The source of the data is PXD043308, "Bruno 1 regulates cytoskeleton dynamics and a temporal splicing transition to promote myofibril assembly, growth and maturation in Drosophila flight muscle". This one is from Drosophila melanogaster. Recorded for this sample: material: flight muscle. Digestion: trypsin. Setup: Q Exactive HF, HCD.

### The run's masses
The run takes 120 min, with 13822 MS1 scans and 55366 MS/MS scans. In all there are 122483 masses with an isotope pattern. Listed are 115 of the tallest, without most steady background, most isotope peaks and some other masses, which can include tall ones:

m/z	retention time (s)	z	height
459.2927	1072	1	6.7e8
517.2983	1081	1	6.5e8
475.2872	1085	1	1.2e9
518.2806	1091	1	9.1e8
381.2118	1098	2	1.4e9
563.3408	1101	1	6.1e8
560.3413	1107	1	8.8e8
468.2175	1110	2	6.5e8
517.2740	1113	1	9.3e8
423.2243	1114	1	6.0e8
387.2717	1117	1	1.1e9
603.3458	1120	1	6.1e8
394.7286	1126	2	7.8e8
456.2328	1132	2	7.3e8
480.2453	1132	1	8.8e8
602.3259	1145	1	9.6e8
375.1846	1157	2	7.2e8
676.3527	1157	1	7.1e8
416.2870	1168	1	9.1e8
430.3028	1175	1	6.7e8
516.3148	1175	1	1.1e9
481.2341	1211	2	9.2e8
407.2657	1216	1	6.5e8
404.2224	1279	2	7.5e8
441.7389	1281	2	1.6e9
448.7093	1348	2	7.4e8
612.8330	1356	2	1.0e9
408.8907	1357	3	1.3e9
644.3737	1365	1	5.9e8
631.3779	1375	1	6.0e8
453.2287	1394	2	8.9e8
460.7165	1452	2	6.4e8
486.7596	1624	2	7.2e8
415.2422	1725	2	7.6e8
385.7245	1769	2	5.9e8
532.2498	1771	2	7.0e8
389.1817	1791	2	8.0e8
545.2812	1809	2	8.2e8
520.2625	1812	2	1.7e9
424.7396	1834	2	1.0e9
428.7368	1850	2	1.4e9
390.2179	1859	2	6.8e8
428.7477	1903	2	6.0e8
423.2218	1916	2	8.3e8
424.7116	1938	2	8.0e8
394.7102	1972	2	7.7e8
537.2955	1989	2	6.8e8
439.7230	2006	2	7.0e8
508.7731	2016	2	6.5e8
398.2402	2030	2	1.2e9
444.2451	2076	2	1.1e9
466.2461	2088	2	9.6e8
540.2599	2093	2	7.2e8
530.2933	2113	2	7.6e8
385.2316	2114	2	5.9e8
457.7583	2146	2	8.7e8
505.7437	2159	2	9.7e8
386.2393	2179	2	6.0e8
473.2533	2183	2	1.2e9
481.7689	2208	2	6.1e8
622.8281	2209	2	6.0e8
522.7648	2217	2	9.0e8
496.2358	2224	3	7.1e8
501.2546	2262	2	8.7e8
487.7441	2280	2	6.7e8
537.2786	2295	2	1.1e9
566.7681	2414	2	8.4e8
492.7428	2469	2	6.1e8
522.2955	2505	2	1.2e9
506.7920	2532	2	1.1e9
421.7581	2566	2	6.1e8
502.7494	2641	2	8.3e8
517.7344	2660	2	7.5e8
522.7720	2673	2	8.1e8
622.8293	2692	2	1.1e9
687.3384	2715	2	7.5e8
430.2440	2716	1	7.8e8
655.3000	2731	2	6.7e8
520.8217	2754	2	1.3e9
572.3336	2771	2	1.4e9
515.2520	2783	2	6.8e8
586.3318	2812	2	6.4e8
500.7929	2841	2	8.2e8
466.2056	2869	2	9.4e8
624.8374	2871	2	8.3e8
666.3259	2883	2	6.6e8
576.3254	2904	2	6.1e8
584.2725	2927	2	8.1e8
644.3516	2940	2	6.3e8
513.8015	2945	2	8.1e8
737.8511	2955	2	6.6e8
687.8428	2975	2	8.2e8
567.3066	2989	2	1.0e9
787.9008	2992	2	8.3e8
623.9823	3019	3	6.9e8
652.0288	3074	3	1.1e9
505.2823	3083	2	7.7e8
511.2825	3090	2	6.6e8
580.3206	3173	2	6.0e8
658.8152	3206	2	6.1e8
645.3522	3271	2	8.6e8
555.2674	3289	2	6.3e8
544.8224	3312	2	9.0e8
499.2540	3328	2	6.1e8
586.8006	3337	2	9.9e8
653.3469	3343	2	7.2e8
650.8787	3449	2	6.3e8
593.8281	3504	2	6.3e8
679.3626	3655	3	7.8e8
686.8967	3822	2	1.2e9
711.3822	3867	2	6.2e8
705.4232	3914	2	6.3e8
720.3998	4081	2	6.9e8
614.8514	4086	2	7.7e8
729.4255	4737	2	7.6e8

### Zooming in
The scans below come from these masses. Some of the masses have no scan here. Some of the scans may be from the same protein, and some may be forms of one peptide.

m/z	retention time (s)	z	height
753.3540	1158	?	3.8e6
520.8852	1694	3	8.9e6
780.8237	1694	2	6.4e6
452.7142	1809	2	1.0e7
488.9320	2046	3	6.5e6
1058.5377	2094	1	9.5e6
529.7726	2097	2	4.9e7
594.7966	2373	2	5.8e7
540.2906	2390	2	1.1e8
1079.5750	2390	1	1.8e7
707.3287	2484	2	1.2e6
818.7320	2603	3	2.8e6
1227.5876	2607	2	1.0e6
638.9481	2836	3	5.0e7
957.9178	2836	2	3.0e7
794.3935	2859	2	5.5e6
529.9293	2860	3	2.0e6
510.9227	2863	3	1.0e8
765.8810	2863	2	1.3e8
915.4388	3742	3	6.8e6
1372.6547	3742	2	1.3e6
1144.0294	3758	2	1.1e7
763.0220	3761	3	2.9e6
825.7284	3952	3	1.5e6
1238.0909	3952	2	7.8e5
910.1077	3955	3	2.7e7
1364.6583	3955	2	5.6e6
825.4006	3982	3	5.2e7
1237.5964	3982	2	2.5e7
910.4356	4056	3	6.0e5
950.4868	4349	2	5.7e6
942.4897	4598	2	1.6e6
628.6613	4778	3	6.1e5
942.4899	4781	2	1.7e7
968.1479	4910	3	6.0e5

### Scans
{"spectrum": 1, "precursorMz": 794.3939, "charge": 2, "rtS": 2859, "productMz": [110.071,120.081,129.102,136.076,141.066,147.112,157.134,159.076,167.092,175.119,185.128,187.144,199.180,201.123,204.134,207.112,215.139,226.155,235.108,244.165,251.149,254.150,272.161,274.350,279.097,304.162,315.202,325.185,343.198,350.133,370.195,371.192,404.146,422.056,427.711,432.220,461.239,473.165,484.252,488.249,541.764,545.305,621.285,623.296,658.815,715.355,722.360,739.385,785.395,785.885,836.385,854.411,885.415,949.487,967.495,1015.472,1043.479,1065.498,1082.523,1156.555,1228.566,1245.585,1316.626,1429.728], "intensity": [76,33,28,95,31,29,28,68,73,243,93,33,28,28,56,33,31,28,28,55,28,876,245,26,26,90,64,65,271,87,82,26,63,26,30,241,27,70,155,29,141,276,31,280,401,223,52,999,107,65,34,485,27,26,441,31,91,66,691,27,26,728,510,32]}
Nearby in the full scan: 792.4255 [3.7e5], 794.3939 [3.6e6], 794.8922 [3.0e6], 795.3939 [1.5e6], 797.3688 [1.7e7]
Candidates:
- GTIAYDIDH[+57.0215]IQER, probability 90%
Fragment ions: 110.071 is imm(H) | 136.076 is imm(Y) | 141.066 is b2-H2O | 157.134 is int. IA-CO | 159.076 is b2 | 175.119 is y1 | 185.128 is int. IA | 187.144 is int. TI-CO | 207.112 is int. AY-CO | 215.139 is int. TI | 235.108 is int. AY | 244.165 is a3 | 254.150 is b3-H2O | 272.161 is b3 | 279.097 is int. YD | 304.162 is y2 | 315.202 is a4 | 325.185 is b4-H2O | 343.198 is b4 | 350.133 is int. AYD | 371.192 is int. IQE | 427.711 is y6++ | 432.220 is y3 | 484.252 is y7++ | 488.249 is b5-H2O | 541.764 is y8++ | 545.305 is y4 | 621.285 is b6 | 623.296 is y9++ | 658.815 is y10++ | 715.355 is y11++ | 722.360 is y5-NH3 | 739.385 is y5 | 785.885 is p-NH3++ | 854.411 is y6 | 949.487 is y7-H2O | 967.495 is y7 | 1043.479 is b9 | 1065.498 is y8-NH3 | 1082.523 is y8 | 1156.555 is b10 | 1228.566 is y9-NH3 | 1245.585 is y9 | 1316.626 is y10

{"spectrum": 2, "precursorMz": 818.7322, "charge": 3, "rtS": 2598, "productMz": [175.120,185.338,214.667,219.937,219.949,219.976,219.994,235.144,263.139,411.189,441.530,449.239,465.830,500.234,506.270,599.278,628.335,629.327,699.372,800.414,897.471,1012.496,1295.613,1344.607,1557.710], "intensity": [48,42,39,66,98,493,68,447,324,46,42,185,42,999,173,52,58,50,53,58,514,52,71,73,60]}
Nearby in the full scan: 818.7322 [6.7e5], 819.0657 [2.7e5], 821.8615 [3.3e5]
Candidates:
- VYIEQEQHSTQVDPTAKPPESA, probability 90%
Fragment ions: 235.144 is a2 | 263.139 is b2 | 411.189 is int. PPES | 449.239 is y9++ | 500.234 is y5 | 599.278 is b10-H2O++ | 628.335 is y6 | 699.372 is y7 | 800.414 is y8 | 897.471 is y9 | 1012.496 is y10 | 1557.710 is b13

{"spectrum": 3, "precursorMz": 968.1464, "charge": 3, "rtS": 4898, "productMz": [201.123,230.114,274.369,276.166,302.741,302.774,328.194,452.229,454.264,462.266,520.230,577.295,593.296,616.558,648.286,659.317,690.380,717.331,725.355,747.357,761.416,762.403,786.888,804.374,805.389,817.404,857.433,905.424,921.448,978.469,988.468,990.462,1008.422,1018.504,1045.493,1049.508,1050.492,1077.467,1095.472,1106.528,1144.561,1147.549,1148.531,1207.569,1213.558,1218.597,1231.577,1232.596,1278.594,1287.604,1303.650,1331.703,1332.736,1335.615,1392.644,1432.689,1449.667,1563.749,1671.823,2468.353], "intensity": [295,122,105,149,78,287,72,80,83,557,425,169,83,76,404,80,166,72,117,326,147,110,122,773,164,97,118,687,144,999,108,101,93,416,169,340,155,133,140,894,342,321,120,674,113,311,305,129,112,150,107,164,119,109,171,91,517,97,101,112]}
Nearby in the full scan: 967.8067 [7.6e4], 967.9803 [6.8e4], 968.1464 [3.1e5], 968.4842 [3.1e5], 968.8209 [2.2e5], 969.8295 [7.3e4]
Candidates:
- VHGWTYLMGVSPSGVLAELTGVQGGC[+57.0215]AR, probability 90%
Fragment ions: 454.264 is int. PSGVL | 520.230 is y5 | 648.286 is y6 | 747.357 is y7 | 804.374 is y8 | 857.433 is b7 | 905.424 is y9 | 988.468 is b8 | 1018.504 is y10 | 1045.493 is b9 | 1144.561 is b10 | 1147.549 is y11 | 1218.597 is y12 | 1231.577 is b11 | 1671.823 is y17

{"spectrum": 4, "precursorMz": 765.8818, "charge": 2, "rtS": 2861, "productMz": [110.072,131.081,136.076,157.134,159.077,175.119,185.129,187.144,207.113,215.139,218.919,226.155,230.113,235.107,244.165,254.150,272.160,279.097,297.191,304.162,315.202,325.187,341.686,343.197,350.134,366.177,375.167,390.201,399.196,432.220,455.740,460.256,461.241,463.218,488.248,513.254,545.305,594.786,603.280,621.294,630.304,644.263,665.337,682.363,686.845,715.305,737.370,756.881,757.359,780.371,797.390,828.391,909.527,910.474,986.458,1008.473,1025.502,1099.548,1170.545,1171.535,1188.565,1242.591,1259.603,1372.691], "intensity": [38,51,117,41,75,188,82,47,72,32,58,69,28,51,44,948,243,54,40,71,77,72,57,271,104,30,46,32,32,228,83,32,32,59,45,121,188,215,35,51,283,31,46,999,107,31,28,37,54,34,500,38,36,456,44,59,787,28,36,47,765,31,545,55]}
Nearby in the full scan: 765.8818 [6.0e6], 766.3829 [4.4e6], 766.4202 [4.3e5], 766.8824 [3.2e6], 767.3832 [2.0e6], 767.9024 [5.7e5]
Relative to scan 1, the neutral mass is about 57.02 Da lighter. Recurring here: scan 1's b2, b3, b4, b6, y1, y2, y3 and y4. Shifted by that mass, divided by the ion's charge: that scan's b9 to 986.458, b10 to 1099.548, y5 to 682.363, y6 to 797.390, y6++ to 399.196.
Candidates:
- GTIAYDIDHIQER, probability 99%
Fragment ions: 110.072 is imm(H) | 131.081 is a2 | 136.076 is imm(Y) | 157.134 is int. IA-CO | 159.077 is b2 | 175.119 is y1 | 185.129 is int. IA | 187.144 is int. TI-CO | 207.113 is int. AY-CO | 215.139 is int. TI | 235.107 is int. AY | 244.165 is a3 | 254.150 is b3-H2O | 272.160 is b3 | 279.097 is int. YD | 304.162 is y2 | 315.202 is a4 | 325.187 is b4-H2O | 343.197 is b4 | 350.134 is int. AYD | 366.177 is int. IDH | 399.196 is y6++ | 432.220 is y3 | 455.740 is y7++ | 463.218 is int. IAYD | 488.248 is b5-H2O | 513.254 is y8++ | 545.305 is y4 | 594.786 is y9++ | 603.280 is b6-H2O | 621.294 is b6 | 630.304 is y10++ | 665.337 is y5-NH3 | 682.363 is y5 | 686.845 is y11++ | 737.370 is y12++ | 756.881 is p-H2O++ | 780.371 is y6-NH3 | 797.390 is y6 | 910.474 is y7 | 986.458 is b9 | 1008.473 is y8-NH3 | 1025.502 is y8 | 1099.548 is b10 | 1170.545 is y9-H2O | 1171.535 is y9-NH3 | 1188.565 is y9 | 1259.603 is y10 | 1372.691 is y11

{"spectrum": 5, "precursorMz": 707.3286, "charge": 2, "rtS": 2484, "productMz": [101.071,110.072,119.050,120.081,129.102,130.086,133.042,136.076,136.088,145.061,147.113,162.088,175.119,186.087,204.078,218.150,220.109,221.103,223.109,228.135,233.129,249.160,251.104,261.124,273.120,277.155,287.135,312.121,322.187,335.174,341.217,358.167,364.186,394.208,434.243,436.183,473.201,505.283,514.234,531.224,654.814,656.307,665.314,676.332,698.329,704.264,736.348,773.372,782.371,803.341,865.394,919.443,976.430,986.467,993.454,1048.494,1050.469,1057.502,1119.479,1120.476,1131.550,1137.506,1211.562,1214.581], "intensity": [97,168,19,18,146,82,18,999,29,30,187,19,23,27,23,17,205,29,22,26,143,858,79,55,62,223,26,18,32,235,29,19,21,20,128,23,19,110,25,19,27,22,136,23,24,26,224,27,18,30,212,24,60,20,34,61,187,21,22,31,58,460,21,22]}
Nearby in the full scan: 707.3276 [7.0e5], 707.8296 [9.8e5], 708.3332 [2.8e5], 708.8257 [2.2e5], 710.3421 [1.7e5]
Candidates:
- LYSGQEAC[+57.0215]AVGMK, probability 99%
Fragment ions: 101.071 is imm(Q) | 129.102 is y1-H2O | 130.086 is y1-NH3 | 133.042 is imm(C(cam)) | 136.076 is imm(Y) | 145.061 is int. SG | 147.113 is y1 | 186.087 is int. GQ | 223.109 is int. YS-CO | 228.135 is int. AVG | 249.160 is a2 | 251.104 is int. YS | 261.124 is y2-NH3 | 273.120 is int. SGQ | 277.155 is b2 | 335.174 is y3 | 364.186 is b3 | 434.243 is y4 | 436.183 is int. YSGQ | 505.283 is y5 | 665.314 is y6 | 698.329 is p-H2O++ | 736.348 is y7 | 865.394 is y8 | 976.430 is y9-NH3 | 993.454 is y9 | 1050.469 is y10 | 1119.479 is b11-NH3 | 1120.476 is y11-NH3 | 1137.506 is y11

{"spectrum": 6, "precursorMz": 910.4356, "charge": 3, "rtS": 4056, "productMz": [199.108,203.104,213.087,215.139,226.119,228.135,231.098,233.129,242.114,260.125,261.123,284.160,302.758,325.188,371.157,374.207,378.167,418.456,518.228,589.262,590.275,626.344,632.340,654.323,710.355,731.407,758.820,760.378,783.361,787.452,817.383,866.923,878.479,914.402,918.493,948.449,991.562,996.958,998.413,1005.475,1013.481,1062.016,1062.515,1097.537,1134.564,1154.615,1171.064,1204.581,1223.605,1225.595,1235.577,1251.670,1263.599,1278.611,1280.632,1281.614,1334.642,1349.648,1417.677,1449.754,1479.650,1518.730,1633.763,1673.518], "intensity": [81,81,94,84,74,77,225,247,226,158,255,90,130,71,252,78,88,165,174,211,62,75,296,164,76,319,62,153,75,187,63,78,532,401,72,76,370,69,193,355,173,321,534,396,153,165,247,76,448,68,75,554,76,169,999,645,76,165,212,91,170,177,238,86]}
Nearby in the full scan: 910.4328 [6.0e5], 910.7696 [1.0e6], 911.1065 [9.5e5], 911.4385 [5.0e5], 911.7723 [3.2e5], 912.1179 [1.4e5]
Candidates:
- SATEFAINYVN[+0.9840]THGPLVMETNTYR, probability 98%
Fragment ions: 203.104 is int. TE-CO | 213.087 is int. TE-H2O | 228.135 is int. IN | 231.098 is int. TE | 242.114 is b3-H2O | 260.125 is b3 | 371.157 is b4-H2O | 378.167 is int. TEF | 518.228 is b5-H2O | 589.262 is b6-H2O | 654.323 is y5 | 783.361 is y6 | 817.383 is y14++ | 866.923 is y15++ | 914.402 is y7 | 948.449 is y16++ | 996.958 is y17-NH3++ | 1005.475 is y17++ | 1013.481 is y8 | 1062.016 is y18++ | 1062.515 is y18++ isotope | 1097.537 is y19++ | 1171.064 is y20++ | 1223.605 is y10 | 1235.577 is y21++ | 1263.599 is y11-NH3 | 1280.632 is y11 | 1417.677 is y12 | 1518.730 is y13 | 1633.763 is y14

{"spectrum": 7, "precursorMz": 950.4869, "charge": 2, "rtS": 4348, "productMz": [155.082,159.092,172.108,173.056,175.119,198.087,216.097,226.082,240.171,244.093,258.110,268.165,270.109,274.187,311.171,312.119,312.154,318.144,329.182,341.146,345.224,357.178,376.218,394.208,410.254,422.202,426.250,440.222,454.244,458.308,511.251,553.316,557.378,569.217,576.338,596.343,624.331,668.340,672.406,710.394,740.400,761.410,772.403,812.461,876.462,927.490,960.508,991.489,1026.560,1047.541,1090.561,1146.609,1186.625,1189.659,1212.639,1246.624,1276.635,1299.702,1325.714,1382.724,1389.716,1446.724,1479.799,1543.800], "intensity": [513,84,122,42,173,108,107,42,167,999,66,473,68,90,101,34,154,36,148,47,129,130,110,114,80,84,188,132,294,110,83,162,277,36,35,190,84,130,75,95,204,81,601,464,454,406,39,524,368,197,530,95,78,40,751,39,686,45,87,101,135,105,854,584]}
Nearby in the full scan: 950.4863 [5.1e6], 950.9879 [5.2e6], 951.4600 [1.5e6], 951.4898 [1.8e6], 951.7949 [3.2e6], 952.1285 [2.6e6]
Candidates:
- GDALPGIWVDGM[+15.9949]DVLAVR, probability 99%
Fragment ions: 155.082 is int. PG | 159.092 is imm(W) | 173.056 is b2 | 175.119 is y1 | 216.097 is a3 | 226.082 is b3-H2O | 244.093 is b3 | 268.165 is int. LPG | 274.187 is y2 | 329.182 is a4 | 345.224 is y3 | 357.178 is b4 | 454.244 is int. PGIW | 458.308 is y4 | 511.251 is b6 | 553.316 is int. PGIWV | 557.378 is y5 | 596.343 is a7 | 624.331 is b7 | 668.340 is int. PGIWVD | 672.406 is y6 | 740.400 is y14-CH4SO++ | 772.403 is y14++ | 812.461 is y8-CH4SO | 876.462 is y8 | 927.490 is y9-CH4SO | 991.489 is y9 | 1026.560 is y10-CH4SO | 1090.561 is y10 | 1212.639 is y11-CH4SO | 1276.635 is y11 | 1325.714 is y12-CH4SO | 1389.716 is y12 | 1479.799 is y14-CH4SO | 1543.800 is y14
Probable co-eluting peptide: QAEQELADAHEQLNEVSAQNASISAAK, 3+, precursor 951.46. Ions: 376.218 is y4 | 576.338 is y6 | 960.508 is y10 | 1047.541 is y11 | 1146.609 is y12

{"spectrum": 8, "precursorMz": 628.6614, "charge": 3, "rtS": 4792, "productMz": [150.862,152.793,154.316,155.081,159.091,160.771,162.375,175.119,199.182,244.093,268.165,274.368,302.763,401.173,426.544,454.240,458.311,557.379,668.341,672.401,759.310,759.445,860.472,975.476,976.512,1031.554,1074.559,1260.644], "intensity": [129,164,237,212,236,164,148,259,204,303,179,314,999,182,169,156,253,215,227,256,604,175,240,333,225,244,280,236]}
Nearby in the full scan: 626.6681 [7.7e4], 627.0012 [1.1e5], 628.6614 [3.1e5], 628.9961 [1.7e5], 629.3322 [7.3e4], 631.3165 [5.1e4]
Relative to scan 7, this peptide measures about 16.00 Da lighter. Recurring here: scan 7's b3, y1, y4, y5 and y6. Shifted by that mass: scan 7's y8 to 860.472, y9 to 975.476, y10 to 1074.559, y11 to 1260.644.
Candidates:
- GDALPGIWVDGMDVLAVR, probability 99%
Fragment ions: 159.091 is imm(W) | 175.119 is y1 | 244.093 is b3 | 268.165 is int. LPG | 458.311 is y4 | 557.379 is y5 | 668.341 is int. PGIWVD | 672.401 is y6 | 860.472 is y8 | 975.476 is y9 | 1074.559 is y10 | 1260.644 is y11

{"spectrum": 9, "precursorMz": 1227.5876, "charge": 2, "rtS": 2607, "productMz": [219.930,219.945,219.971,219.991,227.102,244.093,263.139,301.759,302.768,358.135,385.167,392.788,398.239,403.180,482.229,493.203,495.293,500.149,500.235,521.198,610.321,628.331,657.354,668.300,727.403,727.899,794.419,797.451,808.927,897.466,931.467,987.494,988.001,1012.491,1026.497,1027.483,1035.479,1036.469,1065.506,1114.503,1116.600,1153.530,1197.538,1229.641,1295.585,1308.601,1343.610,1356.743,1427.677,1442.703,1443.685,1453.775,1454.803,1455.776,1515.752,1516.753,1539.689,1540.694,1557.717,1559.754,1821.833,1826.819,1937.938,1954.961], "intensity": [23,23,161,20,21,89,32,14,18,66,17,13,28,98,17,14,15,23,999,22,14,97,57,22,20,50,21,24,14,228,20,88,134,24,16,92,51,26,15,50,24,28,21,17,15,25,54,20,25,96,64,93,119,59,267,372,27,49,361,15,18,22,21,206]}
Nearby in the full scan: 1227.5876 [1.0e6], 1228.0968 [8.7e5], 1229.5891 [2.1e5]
Same neutral mass as scan 2, in a different charge state and at about the same time. Recurring here: that scan's b2, b13, y5, y6, y9 and y10.
Candidates:
- VYIEQEQHSTQVDPTAKPPESA, probability 90%
Fragment ions: 227.102 is int. PE | 263.139 is b2 | 385.167 is y4-H2O | 398.239 is int. PTAK | 403.180 is y4 | 482.229 is y5-H2O | 495.293 is int. PTAKP | 500.235 is y5 | 610.321 is y6-H2O | 628.331 is y6 | 897.466 is y9 | 1012.491 is y10 | 1026.497 is b18++ | 1027.483 is b8 | 1114.503 is b9 | 1197.538 is b10-H2O | 1343.610 is b11 | 1427.677 is y14 | 1442.703 is b12 | 1539.689 is b13-H2O | 1540.694 is b13-NH3 | 1557.717 is b13 | 1821.833 is y17 | 1937.938 is b17-NH3 | 1954.961 is b17

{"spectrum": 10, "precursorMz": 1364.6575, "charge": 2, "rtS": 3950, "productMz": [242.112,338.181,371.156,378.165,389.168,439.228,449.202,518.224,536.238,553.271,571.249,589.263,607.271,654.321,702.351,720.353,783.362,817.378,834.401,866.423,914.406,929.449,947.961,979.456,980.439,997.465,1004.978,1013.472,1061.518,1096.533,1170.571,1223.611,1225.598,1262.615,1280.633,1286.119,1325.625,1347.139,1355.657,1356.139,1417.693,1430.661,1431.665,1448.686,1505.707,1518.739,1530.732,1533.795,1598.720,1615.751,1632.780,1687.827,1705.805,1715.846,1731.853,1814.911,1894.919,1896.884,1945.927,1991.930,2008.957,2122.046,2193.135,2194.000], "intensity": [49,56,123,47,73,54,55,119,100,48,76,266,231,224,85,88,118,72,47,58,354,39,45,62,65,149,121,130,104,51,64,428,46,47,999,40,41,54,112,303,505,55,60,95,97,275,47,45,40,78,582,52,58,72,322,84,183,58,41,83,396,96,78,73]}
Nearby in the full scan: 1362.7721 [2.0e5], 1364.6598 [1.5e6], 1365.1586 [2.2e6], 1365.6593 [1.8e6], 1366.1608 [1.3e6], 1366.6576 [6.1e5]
Compared with scan 6, the neutral mass is about 0.98 Da lighter. Shared peaks include scan 6's y5, y6, y7, y8, y10, y11, y12 and y13. Shifted by that mass, divided by the ion's charge: that scan's y14 to 1632.780, y15++ to 866.423, y16++ to 947.961, y17++ to 1004.978, y18++ to 1061.518.
Candidates:
- SATEFAINYVNTHGPLVMETNTYR, probability 99%
Fragment ions: 242.112 is b3-H2O | 338.181 is y2 | 371.156 is b4-H2O | 378.165 is int. TEF | 389.168 is b4 | 439.228 is y3 | 449.202 is int. ATEF | 518.224 is b5-H2O | 536.238 is b5 | 553.271 is y4 | 589.263 is b6-H2O | 607.271 is b6 | 654.321 is y5 | 702.351 is b7-H2O | 720.353 is b7 | 783.362 is y6 | 817.378 is b8-NH3 | 834.401 is b8 | 866.423 is y15++ | 914.406 is y7 | 947.961 is y16++ | 979.456 is b9-H2O | 980.439 is b9-NH3 | 997.465 is b9 | 1004.978 is y17++ | 1013.472 is y8 | 1061.518 is y18++ | 1096.533 is b10 | 1170.571 is y20++ | 1223.611 is y10 | 1262.615 is y11-H2O | 1280.633 is y11 | 1355.657 is p-H2O++ | 1356.139 is p-NH3++ | 1417.693 is y12 | 1430.661 is b13-H2O | 1431.665 is b13-NH3 | 1448.686 is b13 | 1505.707 is b14 | 1518.739 is y13 | 1615.751 is y14-NH3 | 1632.780 is y14 | 1715.846 is b16 | 1731.853 is y15 | 1814.911 is b17 | 1894.919 is y16 | 1991.930 is y17-NH3 | 2008.957 is y17 | 2122.046 is y18

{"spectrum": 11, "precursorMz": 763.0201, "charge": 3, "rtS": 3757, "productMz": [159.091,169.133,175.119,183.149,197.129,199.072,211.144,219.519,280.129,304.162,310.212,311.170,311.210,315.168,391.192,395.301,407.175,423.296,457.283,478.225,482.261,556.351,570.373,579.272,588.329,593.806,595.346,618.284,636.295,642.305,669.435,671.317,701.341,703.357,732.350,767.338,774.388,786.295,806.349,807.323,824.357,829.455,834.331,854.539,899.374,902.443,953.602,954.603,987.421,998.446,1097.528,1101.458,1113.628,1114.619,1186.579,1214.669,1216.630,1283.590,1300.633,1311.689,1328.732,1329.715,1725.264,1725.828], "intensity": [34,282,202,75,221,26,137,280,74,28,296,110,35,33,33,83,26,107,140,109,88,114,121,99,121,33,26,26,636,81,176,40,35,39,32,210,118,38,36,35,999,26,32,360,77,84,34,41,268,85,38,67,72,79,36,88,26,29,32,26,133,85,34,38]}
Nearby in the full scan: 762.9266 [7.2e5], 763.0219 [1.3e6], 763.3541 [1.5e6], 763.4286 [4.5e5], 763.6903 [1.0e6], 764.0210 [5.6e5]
Candidates:
- LPVIFVC[+57.0215]ENNNYGMGTSSER, probability 99%
Fragment ions: 169.133 is int. PV-CO | 175.119 is y1 | 183.149 is a2 | 197.129 is int. PV | 211.144 is b2 | 304.162 is y2 | 310.212 is b3 | 391.192 is y3 | 395.301 is a4 | 407.175 is int. FVC[+57.0215] | 423.296 is b4 | 457.283 is int. PVIF | 478.225 is y4 | 556.351 is int. PVIFV | 570.373 is b5 | 579.272 is y5 | 618.284 is y6-H2O | 636.295 is y6 | 669.435 is b6 | 767.338 is y7 | 806.349 is y8-H2O | 807.323 is y8-NH3 | 824.357 is y8 | 829.455 is b7 | 987.421 is y9 | 1101.458 is y10 | 1186.579 is b10 | 1300.633 is b11

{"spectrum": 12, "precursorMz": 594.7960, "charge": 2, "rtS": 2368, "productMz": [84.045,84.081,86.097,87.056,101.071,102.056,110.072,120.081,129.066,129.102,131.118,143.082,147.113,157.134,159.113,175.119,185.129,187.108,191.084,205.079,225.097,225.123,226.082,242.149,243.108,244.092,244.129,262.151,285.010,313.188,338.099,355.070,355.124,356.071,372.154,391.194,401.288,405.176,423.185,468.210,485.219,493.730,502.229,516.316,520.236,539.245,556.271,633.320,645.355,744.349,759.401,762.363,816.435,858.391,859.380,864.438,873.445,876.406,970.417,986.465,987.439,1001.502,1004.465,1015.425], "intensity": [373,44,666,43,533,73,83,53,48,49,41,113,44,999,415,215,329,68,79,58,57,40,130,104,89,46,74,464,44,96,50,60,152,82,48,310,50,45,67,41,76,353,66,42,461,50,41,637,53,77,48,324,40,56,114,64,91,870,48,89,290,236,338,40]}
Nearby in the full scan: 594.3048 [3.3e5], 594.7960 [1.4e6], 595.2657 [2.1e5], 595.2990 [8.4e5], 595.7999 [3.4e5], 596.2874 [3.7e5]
Candidates: not identified

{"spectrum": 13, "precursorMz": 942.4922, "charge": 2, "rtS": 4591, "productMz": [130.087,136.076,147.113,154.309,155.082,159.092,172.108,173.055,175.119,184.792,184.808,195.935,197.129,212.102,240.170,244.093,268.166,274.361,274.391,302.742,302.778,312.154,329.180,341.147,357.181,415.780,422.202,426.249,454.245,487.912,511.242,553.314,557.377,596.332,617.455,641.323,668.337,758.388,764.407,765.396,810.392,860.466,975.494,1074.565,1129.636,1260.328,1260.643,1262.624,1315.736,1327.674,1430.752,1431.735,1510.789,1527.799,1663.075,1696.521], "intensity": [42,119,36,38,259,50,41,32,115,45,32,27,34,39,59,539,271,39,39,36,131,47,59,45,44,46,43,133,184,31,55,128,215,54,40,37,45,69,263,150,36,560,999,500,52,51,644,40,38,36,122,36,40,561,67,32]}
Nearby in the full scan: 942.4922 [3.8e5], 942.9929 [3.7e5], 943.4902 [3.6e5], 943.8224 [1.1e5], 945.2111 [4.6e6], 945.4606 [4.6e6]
The same neutral mass as scan 8, at another charge, but 3 min earlier. Shared peaks include that scan's b3, y1, y5, y8, y9, y10 and y11.
Candidates:
- GDALPGIWVDGMDVLAVR, probability 99%
Fragment ions: 155.082 is int. PG | 159.092 is imm(W) | 173.055 is b2 | 175.119 is y1 | 244.093 is b3 | 268.166 is int. LPG | 329.180 is a4 | 357.181 is b4 | 454.245 is int. PGIW | 553.314 is int. PGIWV | 557.377 is y5 | 668.337 is int. PGIWVD | 764.407 is y14++ | 860.466 is y8 | 975.494 is y9 | 1074.565 is y10 | 1260.643 is y11 | 1430.752 is y13 | 1527.799 is y14

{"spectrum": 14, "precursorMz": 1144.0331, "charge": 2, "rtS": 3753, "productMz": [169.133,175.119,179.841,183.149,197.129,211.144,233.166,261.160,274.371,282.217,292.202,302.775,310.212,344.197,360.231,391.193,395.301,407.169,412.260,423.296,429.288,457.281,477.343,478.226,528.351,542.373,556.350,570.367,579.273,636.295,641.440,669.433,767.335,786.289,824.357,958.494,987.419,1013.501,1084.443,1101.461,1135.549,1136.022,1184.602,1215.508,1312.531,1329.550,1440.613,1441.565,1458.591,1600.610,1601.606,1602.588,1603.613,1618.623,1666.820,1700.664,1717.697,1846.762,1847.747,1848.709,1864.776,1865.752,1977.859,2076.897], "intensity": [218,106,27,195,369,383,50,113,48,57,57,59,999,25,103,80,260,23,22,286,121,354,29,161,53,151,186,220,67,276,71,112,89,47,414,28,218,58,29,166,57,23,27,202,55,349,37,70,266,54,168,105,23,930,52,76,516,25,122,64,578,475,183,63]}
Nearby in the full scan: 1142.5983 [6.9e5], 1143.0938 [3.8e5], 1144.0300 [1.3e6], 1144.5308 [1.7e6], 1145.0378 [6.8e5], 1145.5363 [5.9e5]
The same neutral mass as scan 11, in a different charge state and at about the same time. Shared peaks include that scan's y3, y4, y5, y6, y7, y8, y9 and y10.
Candidates:
- LPVIFVC[+57.0215]ENNNYGMGTSSER, probability 99%
Fragment ions: 169.133 is int. PV-CO | 175.119 is y1 | 183.149 is a2 | 197.129 is int. PV | 211.144 is b2 | 233.166 is int. IF-CO | 261.160 is int. IF | 282.217 is a3 | 292.202 is b3-H2O | 310.212 is b3 | 360.231 is int. VIF | 391.193 is y3 | 395.301 is a4 | 423.296 is b4 | 457.281 is int. PVIF | 478.226 is y4 | 542.373 is a5 | 556.350 is int. PVIFV | 570.367 is b5 | 579.273 is y5 | 636.295 is y6 | 641.440 is a6 | 669.433 is b6 | 767.335 is y7 | 824.357 is y8 | 987.419 is y9 | 1084.443 is y10-NH3 | 1101.461 is y10 | 1215.508 is y11 | 1312.531 is y12-NH3 | 1329.550 is y12 | 1441.565 is y13-NH3 | 1458.591 is y13 | 1600.610 is y14-H2O | 1601.606 is y14-NH3 | 1618.623 is y14 | 1700.664 is y15-NH3 | 1717.697 is y15 | 1846.762 is y16-H2O | 1847.747 is y16-NH3 | 1864.776 is y16 | 1977.859 is y17 | 2076.897 is y18

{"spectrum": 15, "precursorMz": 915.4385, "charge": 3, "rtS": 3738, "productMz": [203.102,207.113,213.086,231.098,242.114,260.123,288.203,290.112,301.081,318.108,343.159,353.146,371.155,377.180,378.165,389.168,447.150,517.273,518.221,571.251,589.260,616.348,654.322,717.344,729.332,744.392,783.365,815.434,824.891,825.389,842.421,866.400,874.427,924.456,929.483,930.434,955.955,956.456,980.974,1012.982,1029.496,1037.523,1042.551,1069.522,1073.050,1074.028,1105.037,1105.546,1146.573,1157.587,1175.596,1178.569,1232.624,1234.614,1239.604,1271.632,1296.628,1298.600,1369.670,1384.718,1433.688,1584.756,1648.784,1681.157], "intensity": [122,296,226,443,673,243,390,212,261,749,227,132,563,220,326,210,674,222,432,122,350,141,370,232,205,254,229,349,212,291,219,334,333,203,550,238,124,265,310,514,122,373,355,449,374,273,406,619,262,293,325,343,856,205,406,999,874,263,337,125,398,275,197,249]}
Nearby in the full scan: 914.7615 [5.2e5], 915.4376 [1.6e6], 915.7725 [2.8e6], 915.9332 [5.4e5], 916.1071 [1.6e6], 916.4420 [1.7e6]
Compared with scan 10, this peptide measures about 15.99 Da heavier. The peaks in common include that scan's b4, y5 and y6. Moved by the same mass, divided by the ion's charge: that scan's y10 to 1239.604, y11 to 1296.628, y12 to 1433.688, y14 to 1648.784, y15++ to 874.427.
Candidates:
- SATEFAINYVNTHGPLVM[+15.9949]ETNTYR, probability 99%
Fragment ions: 242.114 is b3-H2O | 260.123 is b3 | 371.155 is b4-H2O | 377.180 is int. NYV | 378.165 is int. TEF | 389.168 is b4 | 518.221 is b5-H2O | 589.260 is b6-H2O | 654.322 is y5 | 717.344 is y12++ | 783.365 is y6 | 824.891 is y14++ | 825.389 is y14++ isotope | 866.400 is y7-CH4SO | 874.427 is y15++ | 955.955 is y16++ | 956.456 is y16++ isotope | 980.974 is y17-CH4SO++ | 1012.982 is y17++ | 1037.523 is y18-CH4SO++ | 1069.522 is y18++ | 1105.037 is y19++ | 1105.546 is y19++ isotope | 1146.573 is y20-CH4SO++ | 1178.569 is y20++ | 1232.624 is y11-CH4SO | 1239.604 is y10 | 1296.628 is y11 | 1433.688 is y12 | 1584.756 is b15-H2O | 1648.784 is y14

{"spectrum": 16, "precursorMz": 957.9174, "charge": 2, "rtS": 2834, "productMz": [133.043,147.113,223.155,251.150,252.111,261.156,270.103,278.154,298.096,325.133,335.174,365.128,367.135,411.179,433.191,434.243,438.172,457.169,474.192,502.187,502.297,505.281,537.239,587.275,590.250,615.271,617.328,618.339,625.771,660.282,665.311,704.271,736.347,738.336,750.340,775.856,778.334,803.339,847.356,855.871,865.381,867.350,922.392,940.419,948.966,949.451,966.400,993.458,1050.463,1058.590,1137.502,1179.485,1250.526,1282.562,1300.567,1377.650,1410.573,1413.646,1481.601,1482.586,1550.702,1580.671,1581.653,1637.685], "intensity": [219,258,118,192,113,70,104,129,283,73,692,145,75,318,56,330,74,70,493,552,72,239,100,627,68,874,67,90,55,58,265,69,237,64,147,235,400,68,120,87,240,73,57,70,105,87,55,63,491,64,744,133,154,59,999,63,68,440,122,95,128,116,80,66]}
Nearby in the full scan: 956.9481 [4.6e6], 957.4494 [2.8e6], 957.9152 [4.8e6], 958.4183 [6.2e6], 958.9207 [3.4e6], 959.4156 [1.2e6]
Relative to scan 5, the neutral mass is about 501.18 Da heavier. Shared peaks include scan 5's y1, y3, y4, y5, y6, y7, y9 and y11. Moved by the same mass: that scan's b2 to 778.334 (b6 here).
Candidates:
- GFC[+57.0215]HLYSGQEAC[+57.0215]AVGMK, probability 99%
Fragment ions: 133.043 is imm(C(cam)) | 147.113 is y1 | 223.155 is int. HL-CO | 251.150 is int. HL | 270.103 is int. C[+57.0215]H-CO | 278.154 is y2 | 298.096 is int. C[+57.0215]H | 335.174 is y3 | 365.128 is b3 | 411.179 is int. C[+57.0215]HL | 433.191 is y8++ | 434.243 is y4 | 474.192 is a4 | 502.187 is b4 | 505.281 is y5 | 587.275 is a5 | 590.250 is b10++ | 615.271 is b5 | 625.771 is b11++ | 665.311 is y6 | 736.347 is y7 | 750.340 is a6 | 775.856 is y14++ | 778.334 is b6 | 847.356 is b7-H2O | 855.871 is y15++ | 922.392 is b8 | 993.458 is y9 | 1137.502 is y11 | 1179.485 is b10 | 1250.526 is b11 | 1282.562 is y12-H2O | 1300.567 is y12 | 1410.573 is b12 | 1413.646 is y13 | 1481.601 is b13 | 1550.702 is y14 | 1580.671 is b14 | 1637.685 is b15
Probable co-eluting peptide: HNDAVAEMAEQVDQLNK, 2+, precursor 956.45. Ions: 252.111 is b2 | 261.156 is y2 | 367.135 is b3 | 438.172 is b4 | 502.297 is y4 | 537.239 is b5 | 617.328 is y5

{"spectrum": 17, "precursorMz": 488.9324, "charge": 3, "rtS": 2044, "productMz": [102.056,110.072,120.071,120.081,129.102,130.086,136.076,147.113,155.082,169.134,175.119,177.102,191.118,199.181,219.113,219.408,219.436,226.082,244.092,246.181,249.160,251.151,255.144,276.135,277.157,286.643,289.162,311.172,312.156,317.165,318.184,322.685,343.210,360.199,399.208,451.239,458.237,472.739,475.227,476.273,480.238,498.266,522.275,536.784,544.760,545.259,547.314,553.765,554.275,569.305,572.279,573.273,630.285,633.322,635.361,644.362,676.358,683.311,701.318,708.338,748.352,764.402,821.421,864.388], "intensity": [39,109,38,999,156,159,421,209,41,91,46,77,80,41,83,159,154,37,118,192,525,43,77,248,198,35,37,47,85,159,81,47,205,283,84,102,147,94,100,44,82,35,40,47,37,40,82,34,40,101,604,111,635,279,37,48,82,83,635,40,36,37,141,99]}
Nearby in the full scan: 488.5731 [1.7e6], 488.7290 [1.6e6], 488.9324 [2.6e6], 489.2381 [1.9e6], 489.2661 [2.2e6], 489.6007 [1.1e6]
Candidates:
- LHRLDEGPATEVK, probability 99%
Fragment ions: 102.056 is imm(E) | 110.072 is imm(H) | 129.102 is y1-H2O | 130.086 is y1-NH3 | 147.113 is y1 | 246.181 is y2 | 251.151 is b2 | 318.184 is b5++ | 322.685 is y6++ | 451.239 is b8-NH3++ | 476.273 is y4 | 536.784 is b10-H2O++ | 547.314 is y5 | 635.361 is b5 | 644.362 is y6 | 676.358 is y12++ | 764.402 is b6 | 821.421 is b7

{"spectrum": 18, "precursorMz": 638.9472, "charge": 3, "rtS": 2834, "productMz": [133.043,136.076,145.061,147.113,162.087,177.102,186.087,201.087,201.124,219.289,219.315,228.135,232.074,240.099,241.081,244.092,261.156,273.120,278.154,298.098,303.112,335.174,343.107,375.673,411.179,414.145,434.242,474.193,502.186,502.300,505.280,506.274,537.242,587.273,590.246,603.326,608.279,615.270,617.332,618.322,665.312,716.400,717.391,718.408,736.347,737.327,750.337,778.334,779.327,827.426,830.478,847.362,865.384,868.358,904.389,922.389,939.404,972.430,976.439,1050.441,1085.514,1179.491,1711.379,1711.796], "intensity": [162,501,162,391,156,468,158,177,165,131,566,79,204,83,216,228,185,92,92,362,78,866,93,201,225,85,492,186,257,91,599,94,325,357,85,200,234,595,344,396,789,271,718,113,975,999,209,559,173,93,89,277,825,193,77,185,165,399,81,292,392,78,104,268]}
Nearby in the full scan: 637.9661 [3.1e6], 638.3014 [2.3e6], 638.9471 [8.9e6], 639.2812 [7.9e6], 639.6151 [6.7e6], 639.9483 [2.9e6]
The same neutral mass as scan 16, in a different charge state and at about the same time. The peaks in common include that scan's b10++, y1, y2, y3, y4, y5, y6 and y7.
Candidates:
- GFC[+57.0215]HLYSGQEAC[+57.0215]AVGMK, probability 99%
Fragment ions: 133.043 is imm(C(cam)) | 136.076 is imm(Y) | 145.061 is int. SG | 147.113 is y1 | 177.102 is a2 | 186.087 is int. GQ | 201.087 is int. EA | 228.135 is int. AVG | 232.074 is int. AC[+57.0215] | 273.120 is int. SGQ | 278.154 is y2 | 298.098 is int. C[+57.0215]H | 303.112 is int. AC[+57.0215]A | 335.174 is y3 | 411.179 is int. C[+57.0215]HL | 434.242 is y4 | 474.193 is a4 | 502.186 is b4 | 505.280 is y5 | 587.273 is a5 | 590.246 is b10++ | 615.270 is b5 | 665.312 is y6 | 736.347 is y7 | 750.337 is a6 | 778.334 is b6 | 847.362 is b7-H2O | 865.384 is y8 | 922.389 is b8 | 1050.441 is b9 | 1179.491 is b10

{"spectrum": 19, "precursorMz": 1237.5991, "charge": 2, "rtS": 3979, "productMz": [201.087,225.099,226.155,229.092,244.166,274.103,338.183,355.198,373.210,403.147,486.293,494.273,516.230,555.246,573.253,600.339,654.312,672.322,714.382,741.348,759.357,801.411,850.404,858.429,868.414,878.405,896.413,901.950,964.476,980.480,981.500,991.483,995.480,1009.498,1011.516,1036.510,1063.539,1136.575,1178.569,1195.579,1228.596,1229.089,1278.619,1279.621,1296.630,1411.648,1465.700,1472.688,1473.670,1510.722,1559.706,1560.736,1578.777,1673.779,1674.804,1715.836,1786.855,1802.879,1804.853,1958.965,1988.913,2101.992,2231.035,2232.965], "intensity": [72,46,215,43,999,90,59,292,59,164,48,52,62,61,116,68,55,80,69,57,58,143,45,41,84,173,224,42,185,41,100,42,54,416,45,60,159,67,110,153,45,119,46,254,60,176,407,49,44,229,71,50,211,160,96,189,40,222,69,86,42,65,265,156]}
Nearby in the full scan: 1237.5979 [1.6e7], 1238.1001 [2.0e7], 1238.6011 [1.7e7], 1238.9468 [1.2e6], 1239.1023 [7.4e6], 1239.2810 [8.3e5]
Candidates:
- SDAELGVSHLWTDVYSNNLEPK, probability 99%
Fragment ions: 201.087 is int. AE | 225.099 is int. SH | 226.155 is y2-H2O | 229.092 is int. NN | 244.166 is y2 | 274.103 is b3 | 338.183 is int. SHL | 355.198 is y3-H2O | 373.210 is y3 | 403.147 is b4 | 486.293 is y4 | 516.230 is b5 | 555.246 is b6-H2O | 573.253 is b6 | 600.339 is y5 | 654.312 is b7-H2O | 672.322 is b7 | 714.382 is y6 | 741.348 is b8-H2O | 759.357 is b8 | 801.411 is y7 | 858.429 is y14++ | 868.414 is a9 | 878.405 is b9-H2O | 896.413 is b9 | 901.950 is y15++ | 964.476 is y8 | 981.500 is a10 | 991.483 is b10-H2O | 1009.498 is b10 | 1063.539 is y9 | 1136.575 is y20++ | 1178.569 is y10 | 1195.579 is b11 | 1228.596 is p-H2O++ | 1229.089 is p-NH3++ | 1278.619 is b12-H2O | 1279.621 is y11 | 1296.630 is b12 | 1411.648 is b13 | 1465.700 is y12 | 1510.722 is b14 | 1578.777 is y13 | 1673.779 is b15 | 1715.836 is y14 | 1802.879 is y15 | 1958.965 is y17 | 1988.913 is b18 | 2101.992 is b19 | 2231.035 is b20

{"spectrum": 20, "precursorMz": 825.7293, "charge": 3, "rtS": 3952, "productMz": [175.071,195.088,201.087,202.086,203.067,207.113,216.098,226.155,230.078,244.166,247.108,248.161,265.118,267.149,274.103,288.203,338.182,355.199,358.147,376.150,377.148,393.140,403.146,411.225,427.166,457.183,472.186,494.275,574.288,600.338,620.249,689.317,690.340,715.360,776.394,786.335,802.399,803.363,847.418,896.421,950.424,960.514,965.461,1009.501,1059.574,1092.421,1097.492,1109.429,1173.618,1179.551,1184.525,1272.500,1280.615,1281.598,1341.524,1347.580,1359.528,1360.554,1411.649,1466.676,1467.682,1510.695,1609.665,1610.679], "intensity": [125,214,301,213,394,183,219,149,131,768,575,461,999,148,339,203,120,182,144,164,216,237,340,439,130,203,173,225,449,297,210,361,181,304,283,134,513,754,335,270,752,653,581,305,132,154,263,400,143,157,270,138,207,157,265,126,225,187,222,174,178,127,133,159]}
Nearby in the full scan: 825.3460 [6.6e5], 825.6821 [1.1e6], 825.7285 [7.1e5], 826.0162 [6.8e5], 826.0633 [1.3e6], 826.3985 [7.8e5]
Against scan 19, the neutral mass is about 0.98 Da heavier. Recurring here: scan 19's b3, b4, b9, b10, b13, b14, y2 and y5. Shifted by that mass: scan 19's y6 to 715.360, y7 to 802.399, y8 to 965.461, y10 to 1179.551, y11 to 1280.615.
Candidates:
- SDAELGVSHLWTDVYSN[+0.9840]NLEPK, probability 90%
- SDAELGVSHLWTDVYSNN[+0.9840]LEPK, probability 5%
The site of the modification is ambiguous.
Fragment ions, taking the likeliest candidate: 175.071 is a2 | 203.067 is b2 | 226.155 is y2-H2O | 244.166 is y2 | 274.103 is b3 | 338.182 is int. SHL | 355.199 is y3-H2O | 403.146 is b4 | 600.338 is y5 | 715.360 is y6 | 802.399 is y7 | 896.421 is b9 | 965.461 is y8 | 1009.501 is b10 | 1179.551 is y10 | 1280.615 is y11 | 1411.649 is b13 | 1466.676 is y12 | 1467.682 is y12 isotope | 1510.695 is b14

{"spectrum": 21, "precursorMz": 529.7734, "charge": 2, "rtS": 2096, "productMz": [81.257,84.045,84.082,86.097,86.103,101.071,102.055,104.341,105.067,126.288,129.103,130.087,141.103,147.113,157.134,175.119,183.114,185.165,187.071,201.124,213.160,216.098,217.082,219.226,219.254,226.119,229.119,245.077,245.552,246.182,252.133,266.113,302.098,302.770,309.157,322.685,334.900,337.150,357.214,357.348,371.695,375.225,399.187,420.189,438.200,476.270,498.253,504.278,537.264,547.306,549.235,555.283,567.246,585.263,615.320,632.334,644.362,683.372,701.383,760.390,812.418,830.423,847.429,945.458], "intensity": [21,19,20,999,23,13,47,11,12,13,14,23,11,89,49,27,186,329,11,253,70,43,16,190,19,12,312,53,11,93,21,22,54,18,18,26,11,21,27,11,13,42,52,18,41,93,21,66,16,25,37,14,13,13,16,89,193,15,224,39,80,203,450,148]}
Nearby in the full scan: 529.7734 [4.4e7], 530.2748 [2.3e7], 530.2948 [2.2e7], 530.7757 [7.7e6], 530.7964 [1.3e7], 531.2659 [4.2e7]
Against scan 17, this peptide measures about 406.24 Da lighter. The peaks in common include that scan's y1, y2, y4, y5, y6 and y6++. Shifted by that mass: that scan's b5 to 229.119 (b2 here).
Candidates:
- LDEGPATEVK, probability 99%
Fragment ions: 84.045 is imm(E-H2O) | 84.082 is imm(K-NH3) | 86.097 is imm(L/I) | 102.055 is imm(E) | 129.103 is y1-H2O | 130.087 is y1-NH3 | 147.113 is y1 | 187.071 is int. EG | 201.124 is a2 | 217.082 is int. DE-CO | 226.119 is int. GPA | 229.119 is b2 | 245.077 is int. DE | 246.182 is y2 | 302.098 is int. DEG | 322.685 is y6++ | 357.214 is y3-H2O | 375.225 is y3 | 399.187 is int. PATE | 476.270 is y4 | 498.253 is int. PATEV | 547.306 is y5 | 644.362 is y6 | 683.372 is y7-H2O | 701.383 is y7 | 812.418 is y8-H2O | 830.423 is y8 | 945.458 is y9
Probable co-eluting peptide: VISQQSLER, 2+, precursor 530.29. Ions: 175.119 is y1 | 213.160 is b2 | 504.278 is y4 | 632.334 is y5 | 760.390 is y6 | 847.429 is y7

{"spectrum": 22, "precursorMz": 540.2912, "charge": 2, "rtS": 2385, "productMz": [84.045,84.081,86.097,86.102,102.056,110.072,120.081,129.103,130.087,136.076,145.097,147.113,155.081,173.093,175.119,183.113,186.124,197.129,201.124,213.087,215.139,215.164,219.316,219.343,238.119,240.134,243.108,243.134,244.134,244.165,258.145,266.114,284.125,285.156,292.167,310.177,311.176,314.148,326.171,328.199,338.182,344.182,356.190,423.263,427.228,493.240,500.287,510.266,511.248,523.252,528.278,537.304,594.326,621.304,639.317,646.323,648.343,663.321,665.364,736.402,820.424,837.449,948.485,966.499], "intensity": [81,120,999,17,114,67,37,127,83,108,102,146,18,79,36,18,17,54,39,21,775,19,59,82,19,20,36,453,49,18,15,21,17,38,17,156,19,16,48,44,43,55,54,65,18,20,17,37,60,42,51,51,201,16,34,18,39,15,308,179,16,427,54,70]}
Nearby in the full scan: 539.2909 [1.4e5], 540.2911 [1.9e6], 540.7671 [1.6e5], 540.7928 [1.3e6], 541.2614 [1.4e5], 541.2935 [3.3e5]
Candidates:
- LETAAGNLYK, probability 99%
Fragment ions: 84.045 is imm(E-H2O) | 84.081 is imm(K-NH3) | 86.097 is imm(L/I) | 102.056 is imm(E) | 129.103 is y1-H2O | 130.087 is y1-NH3 | 136.076 is imm(Y) | 145.097 is int. TA-CO | 147.113 is y1 | 155.081 is int. TA-H2O | 173.093 is int. TA | 215.139 is a2 | 243.108 is int. AGN | 243.134 is b2 | 285.156 is int. GNL | 292.167 is y2-H2O | 310.177 is y2 | 314.148 is int. AAGN | 326.171 is b3-H2O | 344.182 is b3 | 423.263 is y3 | 537.304 is y4 | 594.326 is y5 | 639.317 is b7-H2O | 648.343 is y6-NH3 | 665.364 is y6 | 736.402 is y7 | 820.424 is y8-NH3 | 837.449 is y8 | 948.485 is y9-H2O | 966.499 is y9

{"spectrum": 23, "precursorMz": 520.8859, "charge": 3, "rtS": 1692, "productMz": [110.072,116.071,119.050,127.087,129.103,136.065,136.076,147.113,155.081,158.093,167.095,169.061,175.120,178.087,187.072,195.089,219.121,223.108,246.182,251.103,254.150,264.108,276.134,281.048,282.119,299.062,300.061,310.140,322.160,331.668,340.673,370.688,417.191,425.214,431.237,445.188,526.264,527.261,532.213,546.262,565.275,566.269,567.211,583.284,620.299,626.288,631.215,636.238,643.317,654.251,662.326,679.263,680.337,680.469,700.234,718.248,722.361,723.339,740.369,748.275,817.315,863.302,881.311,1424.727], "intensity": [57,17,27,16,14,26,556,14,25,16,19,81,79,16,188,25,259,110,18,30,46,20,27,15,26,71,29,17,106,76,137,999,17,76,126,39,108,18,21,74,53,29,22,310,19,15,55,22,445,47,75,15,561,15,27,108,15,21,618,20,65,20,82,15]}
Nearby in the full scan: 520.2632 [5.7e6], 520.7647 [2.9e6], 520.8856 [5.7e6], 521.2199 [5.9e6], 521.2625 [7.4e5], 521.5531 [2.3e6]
Candidates:
- YSGHSM[+15.9949]SDPGTSYR, probability 99%
Fragment ions: 110.072 is imm(H) | 136.076 is imm(Y) | 158.093 is y1-NH3 | 175.120 is y1 | 223.108 is a2 | 251.103 is b2 | 264.108 is int. SGH-H2O | 282.119 is int. SGH | 331.668 is y6-H2O++ | 340.673 is y6++ | 417.191 is a4 | 425.214 is y3 | 445.188 is b4 | 526.264 is y4 | 532.213 is b5 | 565.275 is y5-H2O | 583.284 is y5 | 662.326 is y6-H2O | 680.337 is y6 | 748.275 is b7-H2O | 817.315 is b8-CH4SO | 863.302 is b8-H2O | 881.311 is b8
Probable co-eluting peptide: EGIPPDQQR, 2+, precursor 520.26. Ions: 187.072 is b2 | 431.237 is y3 | 546.262 is y4 | 643.317 is y5 | 740.369 is y6

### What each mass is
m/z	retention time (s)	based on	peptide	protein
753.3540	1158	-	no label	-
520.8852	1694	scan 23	YSGHSM[+15.9949]SDPGTSYR	Pdha1
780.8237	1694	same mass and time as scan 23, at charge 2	YSGHSM[+15.9949]SDPGTSYR	Pdha1
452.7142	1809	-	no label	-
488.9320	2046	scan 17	LHRLDEGPATEVK	Pdha1
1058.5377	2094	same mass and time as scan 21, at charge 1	LDEGPATEVK	Pdha1
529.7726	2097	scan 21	LDEGPATEVK	Pdha1
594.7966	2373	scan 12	no label	-
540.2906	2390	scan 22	LETAAGNLYK	Pdha1
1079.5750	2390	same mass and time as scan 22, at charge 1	LETAAGNLYK	Pdha1
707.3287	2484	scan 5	LYSGQEAC[+57.0215]AVGMK	Pdha1
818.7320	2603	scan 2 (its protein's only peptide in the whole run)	VYIEQEQHSTQVDPTAKPPESA	sloth2 (rests on one peptide)
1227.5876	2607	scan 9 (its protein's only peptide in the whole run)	VYIEQEQHSTQVDPTAKPPESA	sloth2 (rests on one peptide)
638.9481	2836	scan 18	GFC[+57.0215]HLYSGQEAC[+57.0215]AVGMK	Pdha1
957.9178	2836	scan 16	GFC[+57.0215]HLYSGQEAC[+57.0215]AVGMK	Pdha1
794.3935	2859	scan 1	GTIAYDIDH[+57.0215]IQER	Pdha1
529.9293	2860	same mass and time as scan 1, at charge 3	GTIAYDIDH[+57.0215]IQER	Pdha1
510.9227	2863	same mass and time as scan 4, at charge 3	GTIAYDIDHIQER	Pdha1
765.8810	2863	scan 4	GTIAYDIDHIQER	Pdha1
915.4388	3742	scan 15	SATEFAINYVNTHGPLVM[+15.9949]ETNTYR	Pdha1
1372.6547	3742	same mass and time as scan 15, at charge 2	SATEFAINYVNTHGPLVM[+15.9949]ETNTYR	Pdha1
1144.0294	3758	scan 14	LPVIFVC[+57.0215]ENNNYGMGTSSER	Pdha1
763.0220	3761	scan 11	LPVIFVC[+57.0215]ENNNYGMGTSSER	Pdha1
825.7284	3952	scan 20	SDAELGVSHLWTDVYSN[+0.9840]NLEPK (site uncertain)	Pdha1
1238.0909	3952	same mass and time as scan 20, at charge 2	SDAELGVSHLWTDVYSN[+0.9840]NLEPK (site uncertain)	Pdha1
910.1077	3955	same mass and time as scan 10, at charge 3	SATEFAINYVNTHGPLVMETNTYR	Pdha1
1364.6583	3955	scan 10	SATEFAINYVNTHGPLVMETNTYR	Pdha1
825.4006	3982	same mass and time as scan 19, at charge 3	SDAELGVSHLWTDVYSNNLEPK	Pdha1
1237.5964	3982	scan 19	SDAELGVSHLWTDVYSNNLEPK	Pdha1
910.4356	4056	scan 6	SATEFAINYVN[+0.9840]THGPLVMETNTYR	Pdha1
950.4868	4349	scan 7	GDALPGIWVDGM[+15.9949]DVLAVR	Pdha1
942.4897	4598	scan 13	GDALPGIWVDGMDVLAVR	Pdha1
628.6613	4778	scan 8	GDALPGIWVDGMDVLAVR	Pdha1
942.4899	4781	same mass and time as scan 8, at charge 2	GDALPGIWVDGMDVLAVR	Pdha1
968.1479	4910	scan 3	VHGWTYLMGVSPSGVLAELTGVQGGC[+57.0215]AR	Pdha1

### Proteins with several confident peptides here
- Scans 1, 3, 4, 5, 6, 7, 8, 10, 11, 13, 14, 15, 16, 17, 18, 19, 20, 21, 22 and 23: 12 peptides of Pyruvate dehydrogenase E1 component subunit alpha (Pdha1, Q7KVX1). These scans cover residues 91-103, 122-131, 137-153, 168-195, 264-283, 294-349, 402-423 and 426-438 of its 443 residues.